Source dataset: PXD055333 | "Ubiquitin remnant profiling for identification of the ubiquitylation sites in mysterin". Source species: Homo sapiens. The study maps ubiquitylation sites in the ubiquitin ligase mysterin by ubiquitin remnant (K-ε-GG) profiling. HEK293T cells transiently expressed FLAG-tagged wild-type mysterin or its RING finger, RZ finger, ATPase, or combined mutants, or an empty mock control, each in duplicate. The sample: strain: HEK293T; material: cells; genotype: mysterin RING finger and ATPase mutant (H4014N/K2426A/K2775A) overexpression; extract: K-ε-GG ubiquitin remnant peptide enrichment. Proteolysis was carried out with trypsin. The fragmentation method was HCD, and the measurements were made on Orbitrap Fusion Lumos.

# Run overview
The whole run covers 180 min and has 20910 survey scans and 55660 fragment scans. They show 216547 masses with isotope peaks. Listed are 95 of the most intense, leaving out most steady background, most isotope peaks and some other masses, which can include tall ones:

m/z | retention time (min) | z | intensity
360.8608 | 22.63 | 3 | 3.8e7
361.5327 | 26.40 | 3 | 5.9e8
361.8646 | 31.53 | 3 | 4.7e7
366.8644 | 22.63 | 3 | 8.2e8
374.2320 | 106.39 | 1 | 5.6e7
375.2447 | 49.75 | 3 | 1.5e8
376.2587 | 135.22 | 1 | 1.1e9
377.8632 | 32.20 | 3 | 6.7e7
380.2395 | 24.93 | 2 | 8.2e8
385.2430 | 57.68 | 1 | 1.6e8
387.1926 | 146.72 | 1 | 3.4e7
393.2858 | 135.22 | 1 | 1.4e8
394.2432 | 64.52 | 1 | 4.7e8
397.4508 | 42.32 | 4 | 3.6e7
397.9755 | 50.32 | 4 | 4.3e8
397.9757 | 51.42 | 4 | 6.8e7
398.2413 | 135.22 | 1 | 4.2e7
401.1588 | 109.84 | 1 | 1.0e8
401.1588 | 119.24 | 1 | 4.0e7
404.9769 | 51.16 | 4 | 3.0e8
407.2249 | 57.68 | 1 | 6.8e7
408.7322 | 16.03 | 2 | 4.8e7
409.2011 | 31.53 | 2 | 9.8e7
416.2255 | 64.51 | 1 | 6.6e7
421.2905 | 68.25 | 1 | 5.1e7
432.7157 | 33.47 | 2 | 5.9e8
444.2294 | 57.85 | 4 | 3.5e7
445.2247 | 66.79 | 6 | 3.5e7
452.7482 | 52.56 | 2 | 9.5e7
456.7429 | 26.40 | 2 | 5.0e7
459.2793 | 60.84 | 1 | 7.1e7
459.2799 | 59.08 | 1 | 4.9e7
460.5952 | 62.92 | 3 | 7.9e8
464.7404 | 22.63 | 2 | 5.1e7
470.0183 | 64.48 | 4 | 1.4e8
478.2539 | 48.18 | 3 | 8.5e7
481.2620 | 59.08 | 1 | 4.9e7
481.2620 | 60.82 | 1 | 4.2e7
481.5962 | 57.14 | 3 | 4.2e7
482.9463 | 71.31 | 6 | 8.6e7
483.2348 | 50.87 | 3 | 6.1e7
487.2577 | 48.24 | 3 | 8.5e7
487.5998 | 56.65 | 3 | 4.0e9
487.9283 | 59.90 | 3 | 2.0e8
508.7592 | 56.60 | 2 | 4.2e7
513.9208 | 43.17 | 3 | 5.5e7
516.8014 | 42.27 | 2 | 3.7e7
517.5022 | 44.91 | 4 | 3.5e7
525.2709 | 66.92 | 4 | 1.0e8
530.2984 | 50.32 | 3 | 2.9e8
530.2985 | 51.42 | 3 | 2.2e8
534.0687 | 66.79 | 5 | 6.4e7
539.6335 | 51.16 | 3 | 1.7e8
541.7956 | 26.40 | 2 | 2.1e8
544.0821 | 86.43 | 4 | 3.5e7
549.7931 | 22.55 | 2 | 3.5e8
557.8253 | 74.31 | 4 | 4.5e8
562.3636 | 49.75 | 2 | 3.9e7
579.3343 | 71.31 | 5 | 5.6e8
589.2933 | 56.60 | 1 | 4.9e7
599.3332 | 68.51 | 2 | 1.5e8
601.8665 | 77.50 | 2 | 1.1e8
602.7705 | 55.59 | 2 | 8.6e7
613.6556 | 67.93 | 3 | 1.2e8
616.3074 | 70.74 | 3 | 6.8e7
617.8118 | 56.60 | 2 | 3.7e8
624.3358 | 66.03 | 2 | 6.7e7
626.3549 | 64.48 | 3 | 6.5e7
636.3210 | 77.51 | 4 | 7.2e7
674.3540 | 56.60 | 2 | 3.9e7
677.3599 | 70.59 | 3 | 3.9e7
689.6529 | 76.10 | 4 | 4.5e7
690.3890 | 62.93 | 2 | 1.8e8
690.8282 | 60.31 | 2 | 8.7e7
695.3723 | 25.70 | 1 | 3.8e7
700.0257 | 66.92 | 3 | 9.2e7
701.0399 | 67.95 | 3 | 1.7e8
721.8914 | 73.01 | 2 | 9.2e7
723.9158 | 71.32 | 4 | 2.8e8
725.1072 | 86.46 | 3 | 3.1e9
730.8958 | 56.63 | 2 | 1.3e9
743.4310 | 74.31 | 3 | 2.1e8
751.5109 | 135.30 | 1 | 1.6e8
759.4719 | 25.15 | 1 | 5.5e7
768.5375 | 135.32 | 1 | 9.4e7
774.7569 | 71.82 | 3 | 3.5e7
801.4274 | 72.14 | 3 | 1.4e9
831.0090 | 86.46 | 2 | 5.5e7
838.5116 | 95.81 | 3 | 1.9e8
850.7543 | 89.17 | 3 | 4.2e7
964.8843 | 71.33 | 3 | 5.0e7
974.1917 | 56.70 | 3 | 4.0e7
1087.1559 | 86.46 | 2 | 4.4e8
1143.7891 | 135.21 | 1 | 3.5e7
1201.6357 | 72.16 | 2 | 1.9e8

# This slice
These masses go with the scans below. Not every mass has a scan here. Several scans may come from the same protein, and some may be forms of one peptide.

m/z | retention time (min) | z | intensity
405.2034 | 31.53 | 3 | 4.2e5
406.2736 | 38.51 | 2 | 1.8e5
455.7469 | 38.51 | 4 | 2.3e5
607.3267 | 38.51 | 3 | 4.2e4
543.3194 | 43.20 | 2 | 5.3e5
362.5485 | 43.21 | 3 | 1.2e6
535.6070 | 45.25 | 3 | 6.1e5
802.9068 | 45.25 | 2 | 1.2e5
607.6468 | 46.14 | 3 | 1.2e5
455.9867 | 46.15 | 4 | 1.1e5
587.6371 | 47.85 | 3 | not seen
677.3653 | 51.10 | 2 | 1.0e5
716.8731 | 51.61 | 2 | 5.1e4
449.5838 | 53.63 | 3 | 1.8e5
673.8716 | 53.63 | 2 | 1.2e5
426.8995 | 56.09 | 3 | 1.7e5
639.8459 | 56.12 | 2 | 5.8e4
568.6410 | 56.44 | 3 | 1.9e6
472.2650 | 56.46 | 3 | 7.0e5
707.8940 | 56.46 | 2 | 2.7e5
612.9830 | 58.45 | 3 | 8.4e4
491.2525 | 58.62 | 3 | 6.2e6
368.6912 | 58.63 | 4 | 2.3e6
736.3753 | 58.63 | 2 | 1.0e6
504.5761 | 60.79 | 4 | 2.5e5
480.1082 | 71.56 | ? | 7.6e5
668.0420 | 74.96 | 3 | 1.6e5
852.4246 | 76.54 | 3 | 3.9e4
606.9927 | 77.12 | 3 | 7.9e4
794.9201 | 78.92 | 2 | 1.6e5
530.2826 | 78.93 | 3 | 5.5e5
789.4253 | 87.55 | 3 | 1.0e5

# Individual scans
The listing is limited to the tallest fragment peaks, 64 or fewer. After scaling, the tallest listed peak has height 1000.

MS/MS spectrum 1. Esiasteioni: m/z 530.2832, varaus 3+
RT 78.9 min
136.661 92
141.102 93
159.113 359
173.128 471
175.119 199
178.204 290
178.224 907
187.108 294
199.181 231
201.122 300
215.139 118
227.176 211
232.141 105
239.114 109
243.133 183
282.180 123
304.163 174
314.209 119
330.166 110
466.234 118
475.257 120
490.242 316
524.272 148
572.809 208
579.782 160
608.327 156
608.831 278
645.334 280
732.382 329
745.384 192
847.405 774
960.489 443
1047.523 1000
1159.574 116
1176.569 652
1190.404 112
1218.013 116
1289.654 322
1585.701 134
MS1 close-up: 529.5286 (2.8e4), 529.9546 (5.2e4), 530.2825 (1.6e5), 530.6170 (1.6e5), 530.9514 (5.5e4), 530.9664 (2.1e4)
Peak labels: {"175.119": "y1 +R", "304.163": "y2 +E", "490.242": "y3 +W", "732.382": "y4 +K(gg)", "847.405": "y5 +D", "960.489": "y6 +L", "1047.523": "y7 +S", "524.272": "y7(2+)", "1176.569": "y8 +E", "1289.654": "y9 +L", "645.334": "y9(2+)", "745.384": "y11(2+) +SI", "187.108": "b2 +VS", "579.782": "y8-H2O(2+)", "282.180": "b3-H2O", "159.113": "a2", "173.128": "internal SI-CO", "199.181": "internal IL-CO", "201.122": "internal SI", "215.139": "internal LE-CO", "227.176": "internal IL", "243.133": "internal LE", "314.209": "internal SIL", "330.166": "internal LES"}
Best candidate: VSILESLDK(gg)WER
Confidence: very strong, 99%
Other contenders: none close
Protein: cAMP-dependent protein kinase type I-alpha regulatory subunit (PRKAR1A, P10644)

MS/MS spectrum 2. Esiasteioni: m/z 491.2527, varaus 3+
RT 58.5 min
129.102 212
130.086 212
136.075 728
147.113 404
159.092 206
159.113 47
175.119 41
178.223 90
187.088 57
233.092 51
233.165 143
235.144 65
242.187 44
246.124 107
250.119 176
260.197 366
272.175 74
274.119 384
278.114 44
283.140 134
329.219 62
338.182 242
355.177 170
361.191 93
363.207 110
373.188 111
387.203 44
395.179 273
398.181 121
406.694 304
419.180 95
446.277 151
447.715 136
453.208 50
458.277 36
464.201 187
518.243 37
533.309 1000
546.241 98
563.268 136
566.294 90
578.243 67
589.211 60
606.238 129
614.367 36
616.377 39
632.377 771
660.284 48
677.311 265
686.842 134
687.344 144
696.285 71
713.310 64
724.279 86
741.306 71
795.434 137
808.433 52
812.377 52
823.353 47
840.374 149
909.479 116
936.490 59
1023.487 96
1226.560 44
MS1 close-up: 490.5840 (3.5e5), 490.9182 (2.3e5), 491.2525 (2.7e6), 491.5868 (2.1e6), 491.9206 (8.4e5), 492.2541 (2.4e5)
Peak labels: {"175.119": "y1 +R", "338.182": "y2 +Y", "453.208": "y3 +D", "566.294": "y4 +L", "808.433": "y5 +K(gg)", "936.490": "y7 +GA", "233.165": "a2", "136.075": "immonium Y"}
Best candidate: FLDASGAK(gg)LDYR with an M+2 precursor
Confidence: strong, 90%
Other contenders: none close
Protein: eIF5-mimic protein 2 (BZW1, Q7L1Q6)

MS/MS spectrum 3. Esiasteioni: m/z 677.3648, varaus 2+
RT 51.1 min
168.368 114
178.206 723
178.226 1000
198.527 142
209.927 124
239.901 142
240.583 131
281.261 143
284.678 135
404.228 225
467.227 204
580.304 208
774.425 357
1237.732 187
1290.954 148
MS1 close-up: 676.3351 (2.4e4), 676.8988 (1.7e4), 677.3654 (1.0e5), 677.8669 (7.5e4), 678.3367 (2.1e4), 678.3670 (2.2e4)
Peak labels: {"404.228": "y4", "774.425": "y6 +QK(gg)", "467.227": "b4", "580.304": "b5 +L"}
Best candidate: (pyro)-QIQNLQK(gg)AGTR
Confidence: strong, 90%
Other contenders: none close
Protein: cAMP-dependent protein kinase type I-alpha regulatory subunit (PRKAR1A, P10644)

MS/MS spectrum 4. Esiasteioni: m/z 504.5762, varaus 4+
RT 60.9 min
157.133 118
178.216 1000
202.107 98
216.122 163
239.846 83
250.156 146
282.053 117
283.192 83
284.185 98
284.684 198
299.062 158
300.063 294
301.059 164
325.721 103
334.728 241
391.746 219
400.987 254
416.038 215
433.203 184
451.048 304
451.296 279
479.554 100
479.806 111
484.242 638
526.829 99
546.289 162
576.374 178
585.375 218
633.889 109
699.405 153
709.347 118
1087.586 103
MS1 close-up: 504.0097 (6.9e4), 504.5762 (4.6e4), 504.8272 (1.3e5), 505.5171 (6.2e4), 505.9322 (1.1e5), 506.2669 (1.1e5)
Peak labels: no assignments
Best candidate: not identified

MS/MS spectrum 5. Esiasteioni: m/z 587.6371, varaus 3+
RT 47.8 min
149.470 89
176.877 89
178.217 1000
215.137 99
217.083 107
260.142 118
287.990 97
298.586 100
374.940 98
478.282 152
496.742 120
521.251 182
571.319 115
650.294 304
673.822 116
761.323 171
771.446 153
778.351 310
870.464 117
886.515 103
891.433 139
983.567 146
Peak labels: {"521.251": "y4", "650.294": "y5 +E", "778.351": "y6 +Q", "891.433": "y7 +L", "870.464": "b6", "761.323": "y6-NH3"}
Best candidate: KELQK(gg)ELQEQMSR
Confidence: weak, 55%
Other contenders: K(gg)ELQKELQEQMSR, very weak, 35%
Positional isomers that this scan does not fully resolve.
Protein: eIF5-mimic protein 2 (BZW1, Q7L1Q6)

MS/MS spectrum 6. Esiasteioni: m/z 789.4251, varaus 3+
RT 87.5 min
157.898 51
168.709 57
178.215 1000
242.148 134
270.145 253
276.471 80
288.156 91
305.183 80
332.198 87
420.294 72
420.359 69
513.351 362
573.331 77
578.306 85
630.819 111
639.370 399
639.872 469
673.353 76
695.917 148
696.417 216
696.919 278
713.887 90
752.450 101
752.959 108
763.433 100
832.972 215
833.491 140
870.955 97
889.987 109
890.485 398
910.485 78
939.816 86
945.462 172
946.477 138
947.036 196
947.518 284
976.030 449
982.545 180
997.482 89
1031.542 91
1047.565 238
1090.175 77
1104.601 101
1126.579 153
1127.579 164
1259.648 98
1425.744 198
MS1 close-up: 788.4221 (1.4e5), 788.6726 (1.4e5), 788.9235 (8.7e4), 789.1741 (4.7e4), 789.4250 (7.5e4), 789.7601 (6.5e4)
Peak labels: {"763.433": "y7", "1126.579": "y10 +SEF", "1425.744": "y12 +GK(gg)", "870.955": "y15(2+) +TTL", "976.030": "y17(2+) +PI", "288.156": "b3 +SSL", "1031.542": "y18-NH3(2+)", "270.145": "b3-H2O", "1127.579": "y10 13C"}
Best candidate: SSLQPITTLGK(gg)SEFGEVFLAK
Confidence: weak, 55%
Other contenders: SSLQPITTLGKSEFGEVFLAK(gg), very weak, 30%
Positional isomers that this scan does not fully resolve.
Protein: Inactive tyrosine-protein kinase 7 (PTK7, Q13308)

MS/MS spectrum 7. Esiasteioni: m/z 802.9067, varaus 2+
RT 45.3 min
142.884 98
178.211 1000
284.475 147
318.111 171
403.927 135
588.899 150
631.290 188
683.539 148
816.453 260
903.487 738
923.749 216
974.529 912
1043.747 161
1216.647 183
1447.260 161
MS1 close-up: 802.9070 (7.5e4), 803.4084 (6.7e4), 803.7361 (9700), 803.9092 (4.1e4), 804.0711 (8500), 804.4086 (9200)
Peak labels: {"816.453": "y8", "903.487": "y9 +S", "974.529": "y10 +A", "1216.647": "y11 +K(gg)", "318.111": "b3 +MGE", "631.290": "b5 +AK(gg)"}
Best candidate: MGEAK(gg)ASGNLGNTLK
Confidence: strong, 90%
Other contenders: none close
Protein: G-protein-signaling modulator 1 (GPSM1, Q86YR5)

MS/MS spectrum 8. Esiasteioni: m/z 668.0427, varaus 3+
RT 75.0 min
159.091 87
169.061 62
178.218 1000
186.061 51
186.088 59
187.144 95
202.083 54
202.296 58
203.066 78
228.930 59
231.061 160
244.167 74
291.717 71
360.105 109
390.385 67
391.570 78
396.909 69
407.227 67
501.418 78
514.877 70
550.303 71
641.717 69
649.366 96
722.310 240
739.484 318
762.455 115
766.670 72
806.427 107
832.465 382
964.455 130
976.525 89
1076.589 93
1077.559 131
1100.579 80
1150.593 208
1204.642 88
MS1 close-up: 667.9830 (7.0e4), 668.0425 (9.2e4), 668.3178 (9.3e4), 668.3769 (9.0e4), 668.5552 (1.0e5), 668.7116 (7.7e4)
Peak labels: no assignments
Best candidate: unknown

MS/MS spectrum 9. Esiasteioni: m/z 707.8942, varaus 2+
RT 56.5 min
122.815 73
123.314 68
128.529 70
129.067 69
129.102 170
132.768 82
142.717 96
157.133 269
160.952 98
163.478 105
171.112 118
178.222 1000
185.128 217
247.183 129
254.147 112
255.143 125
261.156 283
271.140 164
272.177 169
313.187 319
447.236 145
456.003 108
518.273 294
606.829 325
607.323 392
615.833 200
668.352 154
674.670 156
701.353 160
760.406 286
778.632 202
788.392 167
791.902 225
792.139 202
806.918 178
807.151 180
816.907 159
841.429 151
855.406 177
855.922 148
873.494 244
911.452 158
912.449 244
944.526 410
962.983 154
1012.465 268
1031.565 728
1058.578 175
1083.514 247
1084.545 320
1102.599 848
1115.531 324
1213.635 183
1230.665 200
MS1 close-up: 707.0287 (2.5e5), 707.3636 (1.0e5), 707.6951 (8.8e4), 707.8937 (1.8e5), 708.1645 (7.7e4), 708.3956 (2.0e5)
Peak labels: {"261.156": "y3 +GGK", "447.236": "y4 +W", "518.273": "y5 +A", "760.406": "y6 +K(gg)", "873.494": "y7 +L", "944.526": "y8 +A", "1031.565": "y9 +S", "1102.599": "y10 +A", "1230.665": "y11 +Q", "615.833": "y11(2+)", "185.128": "b2 +AL", "313.187": "b3 +Q", "129.102": "y1-H2O", "1213.635": "y11-NH3", "606.829": "y11-H2O(2+)", "607.323": "y11-NH3(2+)", "157.133": "a2"}
Best candidate: ALQASALK(gg)AWGGK
Confidence: very strong, 99%
Other contenders: none close
Protein: Fructose-bisphosphate aldolase A (ALDOA, P04075)

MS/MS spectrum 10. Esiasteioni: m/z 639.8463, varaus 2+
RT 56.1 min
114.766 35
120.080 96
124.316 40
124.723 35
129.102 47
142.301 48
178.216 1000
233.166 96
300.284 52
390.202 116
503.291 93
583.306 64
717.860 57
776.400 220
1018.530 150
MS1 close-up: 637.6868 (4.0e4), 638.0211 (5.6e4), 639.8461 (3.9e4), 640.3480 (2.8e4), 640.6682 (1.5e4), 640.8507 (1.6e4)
Peak labels: {"390.202": "y3 +NEK", "1018.530": "y7", "583.306": "y8(2+) +F", "503.291": "b3 +LFK(gg)", "776.400": "b5 +SW", "129.102": "y1-H2O", "233.166": "a2", "120.080": "immonium F"}
Best candidate: LFK(gg)SWINEK
Confidence: very strong, 99%
Other contenders: none close
Protein: eIF5-mimic protein 2 (BZW1, Q7L1Q6)

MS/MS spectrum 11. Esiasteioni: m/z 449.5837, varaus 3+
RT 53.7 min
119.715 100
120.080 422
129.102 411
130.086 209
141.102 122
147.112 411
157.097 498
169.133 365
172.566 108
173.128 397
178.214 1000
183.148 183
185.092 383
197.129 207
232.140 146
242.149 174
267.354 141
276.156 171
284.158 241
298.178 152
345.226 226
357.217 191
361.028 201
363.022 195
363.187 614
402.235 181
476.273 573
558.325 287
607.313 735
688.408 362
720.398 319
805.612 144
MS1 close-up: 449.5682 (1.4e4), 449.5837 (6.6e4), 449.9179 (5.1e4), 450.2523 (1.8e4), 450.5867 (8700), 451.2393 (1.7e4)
Peak labels: {"147.112": "y1 +K", "276.156": "y2 +E", "363.187": "y3 +S", "476.273": "y4 +L", "607.313": "y5 +M", "720.398": "y6 +I", "185.092": "b2 +SP", "284.158": "b3 +V", "129.102": "y1-H2O", "130.086": "y1-NH3", "157.097": "a2", "169.133": "internal PV-CO", "197.129": "internal PV", "298.178": "internal PVT"}
Best candidate: SPVTK(gg)IMLSEK
Confidence: very strong, 99%
Other contenders: none close
Protein: BTB/POZ domain-containing protein KCTD3 (KCTD3, Q9Y597) (or a close relative)

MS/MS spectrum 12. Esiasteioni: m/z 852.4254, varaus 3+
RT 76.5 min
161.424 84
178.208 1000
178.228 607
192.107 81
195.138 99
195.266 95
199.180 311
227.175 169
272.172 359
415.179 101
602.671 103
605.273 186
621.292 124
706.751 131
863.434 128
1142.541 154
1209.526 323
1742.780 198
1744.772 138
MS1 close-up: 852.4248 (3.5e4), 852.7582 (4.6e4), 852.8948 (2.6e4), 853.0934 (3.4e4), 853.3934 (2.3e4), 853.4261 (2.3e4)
Peak labels: {"1209.526": "y9", "605.273": "y9(2+)", "1742.780": "y14", "227.175": "b2 +LL", "199.180": "a2"}
Best candidate: LLSGLSK(gg)PVSSYPNTFEWQC(cam)K
Confidence: weak, 60%
Other contenders: none close
Protein: Mitotic checkpoint serine/threonine-protein kinase BUB1 (BUB1, O43683), if the peptide is right

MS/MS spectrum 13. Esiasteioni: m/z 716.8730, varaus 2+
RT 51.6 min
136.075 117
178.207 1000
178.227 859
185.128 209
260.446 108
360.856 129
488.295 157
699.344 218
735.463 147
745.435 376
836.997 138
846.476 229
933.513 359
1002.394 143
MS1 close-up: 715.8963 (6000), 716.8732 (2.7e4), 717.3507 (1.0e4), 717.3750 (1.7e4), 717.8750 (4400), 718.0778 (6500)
Peak labels: {"488.295": "y3 +AK(gg)R", "745.435": "y6 +GSI", "846.476": "y7 +T", "933.513": "y8 +S", "185.128": "b2 +LA"}
Best candidate: LAADESTGSIAK(gg)R
Confidence: strong, 90%
Other contenders: none close
Protein: Fructose-bisphosphate aldolase A (ALDOA, P04075)

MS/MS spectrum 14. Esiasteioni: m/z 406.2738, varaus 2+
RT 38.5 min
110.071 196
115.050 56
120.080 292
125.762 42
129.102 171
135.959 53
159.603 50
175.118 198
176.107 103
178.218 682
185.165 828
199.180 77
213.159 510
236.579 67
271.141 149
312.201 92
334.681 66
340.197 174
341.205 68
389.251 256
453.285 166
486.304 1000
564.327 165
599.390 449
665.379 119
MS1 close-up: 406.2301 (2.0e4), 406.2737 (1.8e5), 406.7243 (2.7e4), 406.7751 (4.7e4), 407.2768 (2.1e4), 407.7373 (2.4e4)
Peak labels: {"175.118": "y1 +R", "389.251": "y3 +IT", "486.304": "y4 +P", "599.390": "y5 +L", "213.159": "b2 +LV", "185.165": "a2"}
Best candidate: LVLPITR
Confidence: strong, 95%
Other contenders: none close
Protein: Protein FAM47B (FAM47B, Q8NA70)

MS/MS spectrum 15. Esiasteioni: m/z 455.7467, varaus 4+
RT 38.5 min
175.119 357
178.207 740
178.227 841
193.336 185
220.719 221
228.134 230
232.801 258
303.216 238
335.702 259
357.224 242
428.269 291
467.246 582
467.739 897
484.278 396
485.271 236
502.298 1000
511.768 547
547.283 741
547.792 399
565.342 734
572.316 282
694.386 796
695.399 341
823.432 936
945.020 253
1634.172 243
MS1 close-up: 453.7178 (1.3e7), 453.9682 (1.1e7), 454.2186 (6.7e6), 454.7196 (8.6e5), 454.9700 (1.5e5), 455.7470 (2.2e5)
Peak labels: {"175.119": "y1 +R", "303.216": "y2 +K", "565.342": "y4 +YV", "694.386": "y5 +E", "823.432": "y6 +E", "511.768": "y8(2+) +AQ", "547.283": "y9(2+) +A", "485.271": "b4", "467.246": "y7-H2O(2+)", "467.739": "y7-NH3(2+)", "228.134": "internal NL"}
Best candidate: KENLK(gg)AAQEEYVKR
Confidence: strong, 90%
Other contenders: K(gg)ENLKAAQEEYVKR, very weak, 5%
Positional isomers that this scan does not fully resolve.
Protein: Fructose-bisphosphate aldolase A (ALDOA, P04075)

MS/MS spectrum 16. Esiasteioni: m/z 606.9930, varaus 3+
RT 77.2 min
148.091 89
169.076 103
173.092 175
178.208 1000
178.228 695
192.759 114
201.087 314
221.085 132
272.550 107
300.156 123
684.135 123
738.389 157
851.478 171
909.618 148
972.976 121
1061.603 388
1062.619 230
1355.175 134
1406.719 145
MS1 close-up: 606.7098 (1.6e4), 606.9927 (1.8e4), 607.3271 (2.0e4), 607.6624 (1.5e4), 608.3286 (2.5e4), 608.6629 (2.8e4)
Peak labels: {"738.389": "y4", "851.478": "y5 +L", "1061.603": "y7 +PI", "1406.719": "y10 +SEE", "201.087": "b2 +AE", "300.156": "b3 +V", "173.092": "a2"}
Best candidate: AEVLSEEPILK(gg)WYK
Confidence: strong, 85%
Other contenders: none close
Protein: eIF5-mimic protein 2 (BZW1, Q7L1Q6)

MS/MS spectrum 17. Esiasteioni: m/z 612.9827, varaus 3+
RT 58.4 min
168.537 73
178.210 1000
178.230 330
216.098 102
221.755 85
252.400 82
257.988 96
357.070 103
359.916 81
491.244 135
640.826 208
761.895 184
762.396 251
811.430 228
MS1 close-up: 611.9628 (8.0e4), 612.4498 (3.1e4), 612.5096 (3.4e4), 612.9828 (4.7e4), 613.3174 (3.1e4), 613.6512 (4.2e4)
Peak labels: {"491.244": "y8(2+)", "640.826": "y10(2+) +LW", "761.895": "y11(2+) +K(gg)", "811.430": "y12(2+) +V", "216.098": "b2 +TN", "762.396": "y11(2+) 13C"}
Best candidate: TNVK(gg)LWGIDRDSYR
Confidence: strong, 90%
Other contenders: none close
Protein: cAMP-dependent protein kinase type I-alpha regulatory subunit (PRKAR1A, P10644)

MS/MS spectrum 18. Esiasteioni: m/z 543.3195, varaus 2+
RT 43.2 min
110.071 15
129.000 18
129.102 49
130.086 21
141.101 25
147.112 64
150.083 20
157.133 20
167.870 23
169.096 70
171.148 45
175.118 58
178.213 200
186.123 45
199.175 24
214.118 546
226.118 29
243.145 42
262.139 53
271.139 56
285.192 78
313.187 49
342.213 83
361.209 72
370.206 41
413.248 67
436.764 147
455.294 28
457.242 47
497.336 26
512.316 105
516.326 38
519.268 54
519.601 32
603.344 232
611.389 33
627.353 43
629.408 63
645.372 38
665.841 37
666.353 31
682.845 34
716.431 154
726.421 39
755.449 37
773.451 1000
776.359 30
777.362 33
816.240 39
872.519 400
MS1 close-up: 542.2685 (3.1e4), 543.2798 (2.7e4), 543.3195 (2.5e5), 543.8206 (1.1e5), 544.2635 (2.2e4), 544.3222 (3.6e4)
Peak labels: {"147.112": "y1 +K", "262.139": "y2 +D", "361.209": "y3 +V", "603.344": "y4 +K(gg)", "716.431": "y5 +I", "773.451": "y6 +G", "872.519": "y7 +V", "436.764": "y7(2+)", "214.118": "b3 +GGV", "313.187": "b4 +V", "370.206": "b5 +G", "129.102": "y1-H2O", "130.086": "y1-NH3", "755.449": "y6-H2O", "186.123": "a3", "285.192": "a4", "342.213": "a5", "413.248": "internal GIK(gg)", "455.294": "internal IK(gg)V", "457.242": "internal K(gg)VD", "512.316": "internal VGIK(gg)"}
Best candidate: GGVVGIK(gg)VDK
Confidence: very strong, 99%
Other contenders: none close
Protein: Fructose-bisphosphate aldolase A (ALDOA, P04075)

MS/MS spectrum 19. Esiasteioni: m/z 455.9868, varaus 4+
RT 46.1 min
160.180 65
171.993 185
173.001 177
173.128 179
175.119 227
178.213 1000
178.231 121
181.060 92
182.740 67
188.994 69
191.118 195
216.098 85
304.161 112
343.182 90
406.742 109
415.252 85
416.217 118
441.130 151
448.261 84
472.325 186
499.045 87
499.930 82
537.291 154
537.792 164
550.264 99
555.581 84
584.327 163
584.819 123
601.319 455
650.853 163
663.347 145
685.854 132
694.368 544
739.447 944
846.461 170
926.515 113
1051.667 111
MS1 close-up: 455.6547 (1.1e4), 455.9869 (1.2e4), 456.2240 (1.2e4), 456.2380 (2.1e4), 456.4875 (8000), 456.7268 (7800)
Peak labels: {"175.119": "y1 +R", "304.161": "y2 +E", "416.217": "y6(2+)", "537.291": "y7(2+) +K(gg)", "601.319": "y8(2+) +Q", "650.853": "y9(2+) +V", "694.368": "y10(2+) +S", "685.854": "b11-H2O(2+)", "191.118": "a2", "537.792": "y7(2+) 13C"}
Best candidate: AFSQSVQK(gg)IREEER
Confidence: very strong, 99%
Other contenders: none close
Protein: ATP-binding cassette sub-family C member 5 (ABCC5, O15440)

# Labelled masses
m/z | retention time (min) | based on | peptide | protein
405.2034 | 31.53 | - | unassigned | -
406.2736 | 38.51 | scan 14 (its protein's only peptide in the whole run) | LVLPITR | FAM47B (rests on one peptide)
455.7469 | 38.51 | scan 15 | KENLK(gg)AAQEEYVKR (site uncertain) | ALDOA
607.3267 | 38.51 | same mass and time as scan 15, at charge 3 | KENLK(gg)AAQEEYVKR (site uncertain) | ALDOA
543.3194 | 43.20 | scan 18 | GGVVGIK(gg)VDK | ALDOA
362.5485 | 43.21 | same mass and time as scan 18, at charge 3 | GGVVGIK(gg)VDK | ALDOA
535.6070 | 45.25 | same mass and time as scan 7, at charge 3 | MGEAK(gg)ASGNLGNTLK | GPSM1
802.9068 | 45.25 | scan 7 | MGEAK(gg)ASGNLGNTLK | GPSM1
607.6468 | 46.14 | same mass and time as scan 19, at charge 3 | AFSQSVQK(gg)IREEER | ABCC5
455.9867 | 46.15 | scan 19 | AFSQSVQK(gg)IREEER | ABCC5
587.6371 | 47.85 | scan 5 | KELQK(gg)ELQEQMSR (site uncertain) | BZW1
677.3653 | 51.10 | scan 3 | (pyro)-QIQNLQK(gg)AGTR | PRKAR1A
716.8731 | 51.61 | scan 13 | LAADESTGSIAK(gg)R | ALDOA
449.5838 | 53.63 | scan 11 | SPVTK(gg)IMLSEK | KCTD3 (or a close relative)
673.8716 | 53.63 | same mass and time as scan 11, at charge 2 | SPVTK(gg)IMLSEK | KCTD3 (or a close relative)
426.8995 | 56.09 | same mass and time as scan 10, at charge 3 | LFK(gg)SWINEK | BZW1
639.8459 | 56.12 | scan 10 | LFK(gg)SWINEK | BZW1
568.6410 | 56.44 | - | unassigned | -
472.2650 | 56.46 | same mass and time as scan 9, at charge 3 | ALQASALK(gg)AWGGK | ALDOA
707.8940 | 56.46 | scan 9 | ALQASALK(gg)AWGGK | ALDOA
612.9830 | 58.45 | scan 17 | TNVK(gg)LWGIDRDSYR | PRKAR1A
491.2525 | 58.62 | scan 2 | FLDASGAK(gg)LDYR with an M+2 precursor | BZW1
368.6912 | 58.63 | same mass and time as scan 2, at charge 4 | FLDASGAK(gg)LDYR with an M+2 precursor | BZW1
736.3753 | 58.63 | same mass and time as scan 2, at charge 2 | FLDASGAK(gg)LDYR with an M+2 precursor | BZW1
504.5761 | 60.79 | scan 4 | unassigned | -
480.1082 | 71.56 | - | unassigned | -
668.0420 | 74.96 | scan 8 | unassigned | -
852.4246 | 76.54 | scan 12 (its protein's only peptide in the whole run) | LLSGLSK(gg)PVSSYPNTFEWQC(cam)K (uncertain) | BUB1, if the peptide is right (rests on one peptide)
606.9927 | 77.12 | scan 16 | AEVLSEEPILK(gg)WYK | BZW1
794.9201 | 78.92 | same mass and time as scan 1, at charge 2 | VSILESLDK(gg)WER | PRKAR1A
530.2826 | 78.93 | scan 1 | VSILESLDK(gg)WER | PRKAR1A
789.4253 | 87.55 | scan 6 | SSLQPITTLGK(gg)SEFGEVFLAK (site uncertain) | PTK7

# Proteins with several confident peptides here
- Scans 1, 3 and 17: 3 peptides of cAMP-dependent protein kinase type I-alpha regulatory subunit (PRKAR1A, P10644). These scans cover residues 64-74, 219-232 and 253-264 of its 381 residues.
- Scans 2, 5, 10 and 16: 4 peptides of eIF5-mimic protein 2 (BZW1, Q7L1Q6). These scans cover residues 53-64, 189-197, 255-267 and 369-382 of its 419 residues.
- Scans 9, 13, 15 and 18: 4 peptides of Fructose-bisphosphate aldolase A (ALDOA, P04075). These scans cover residues 31-43, 102-111 and 305-331 of its 364 residues.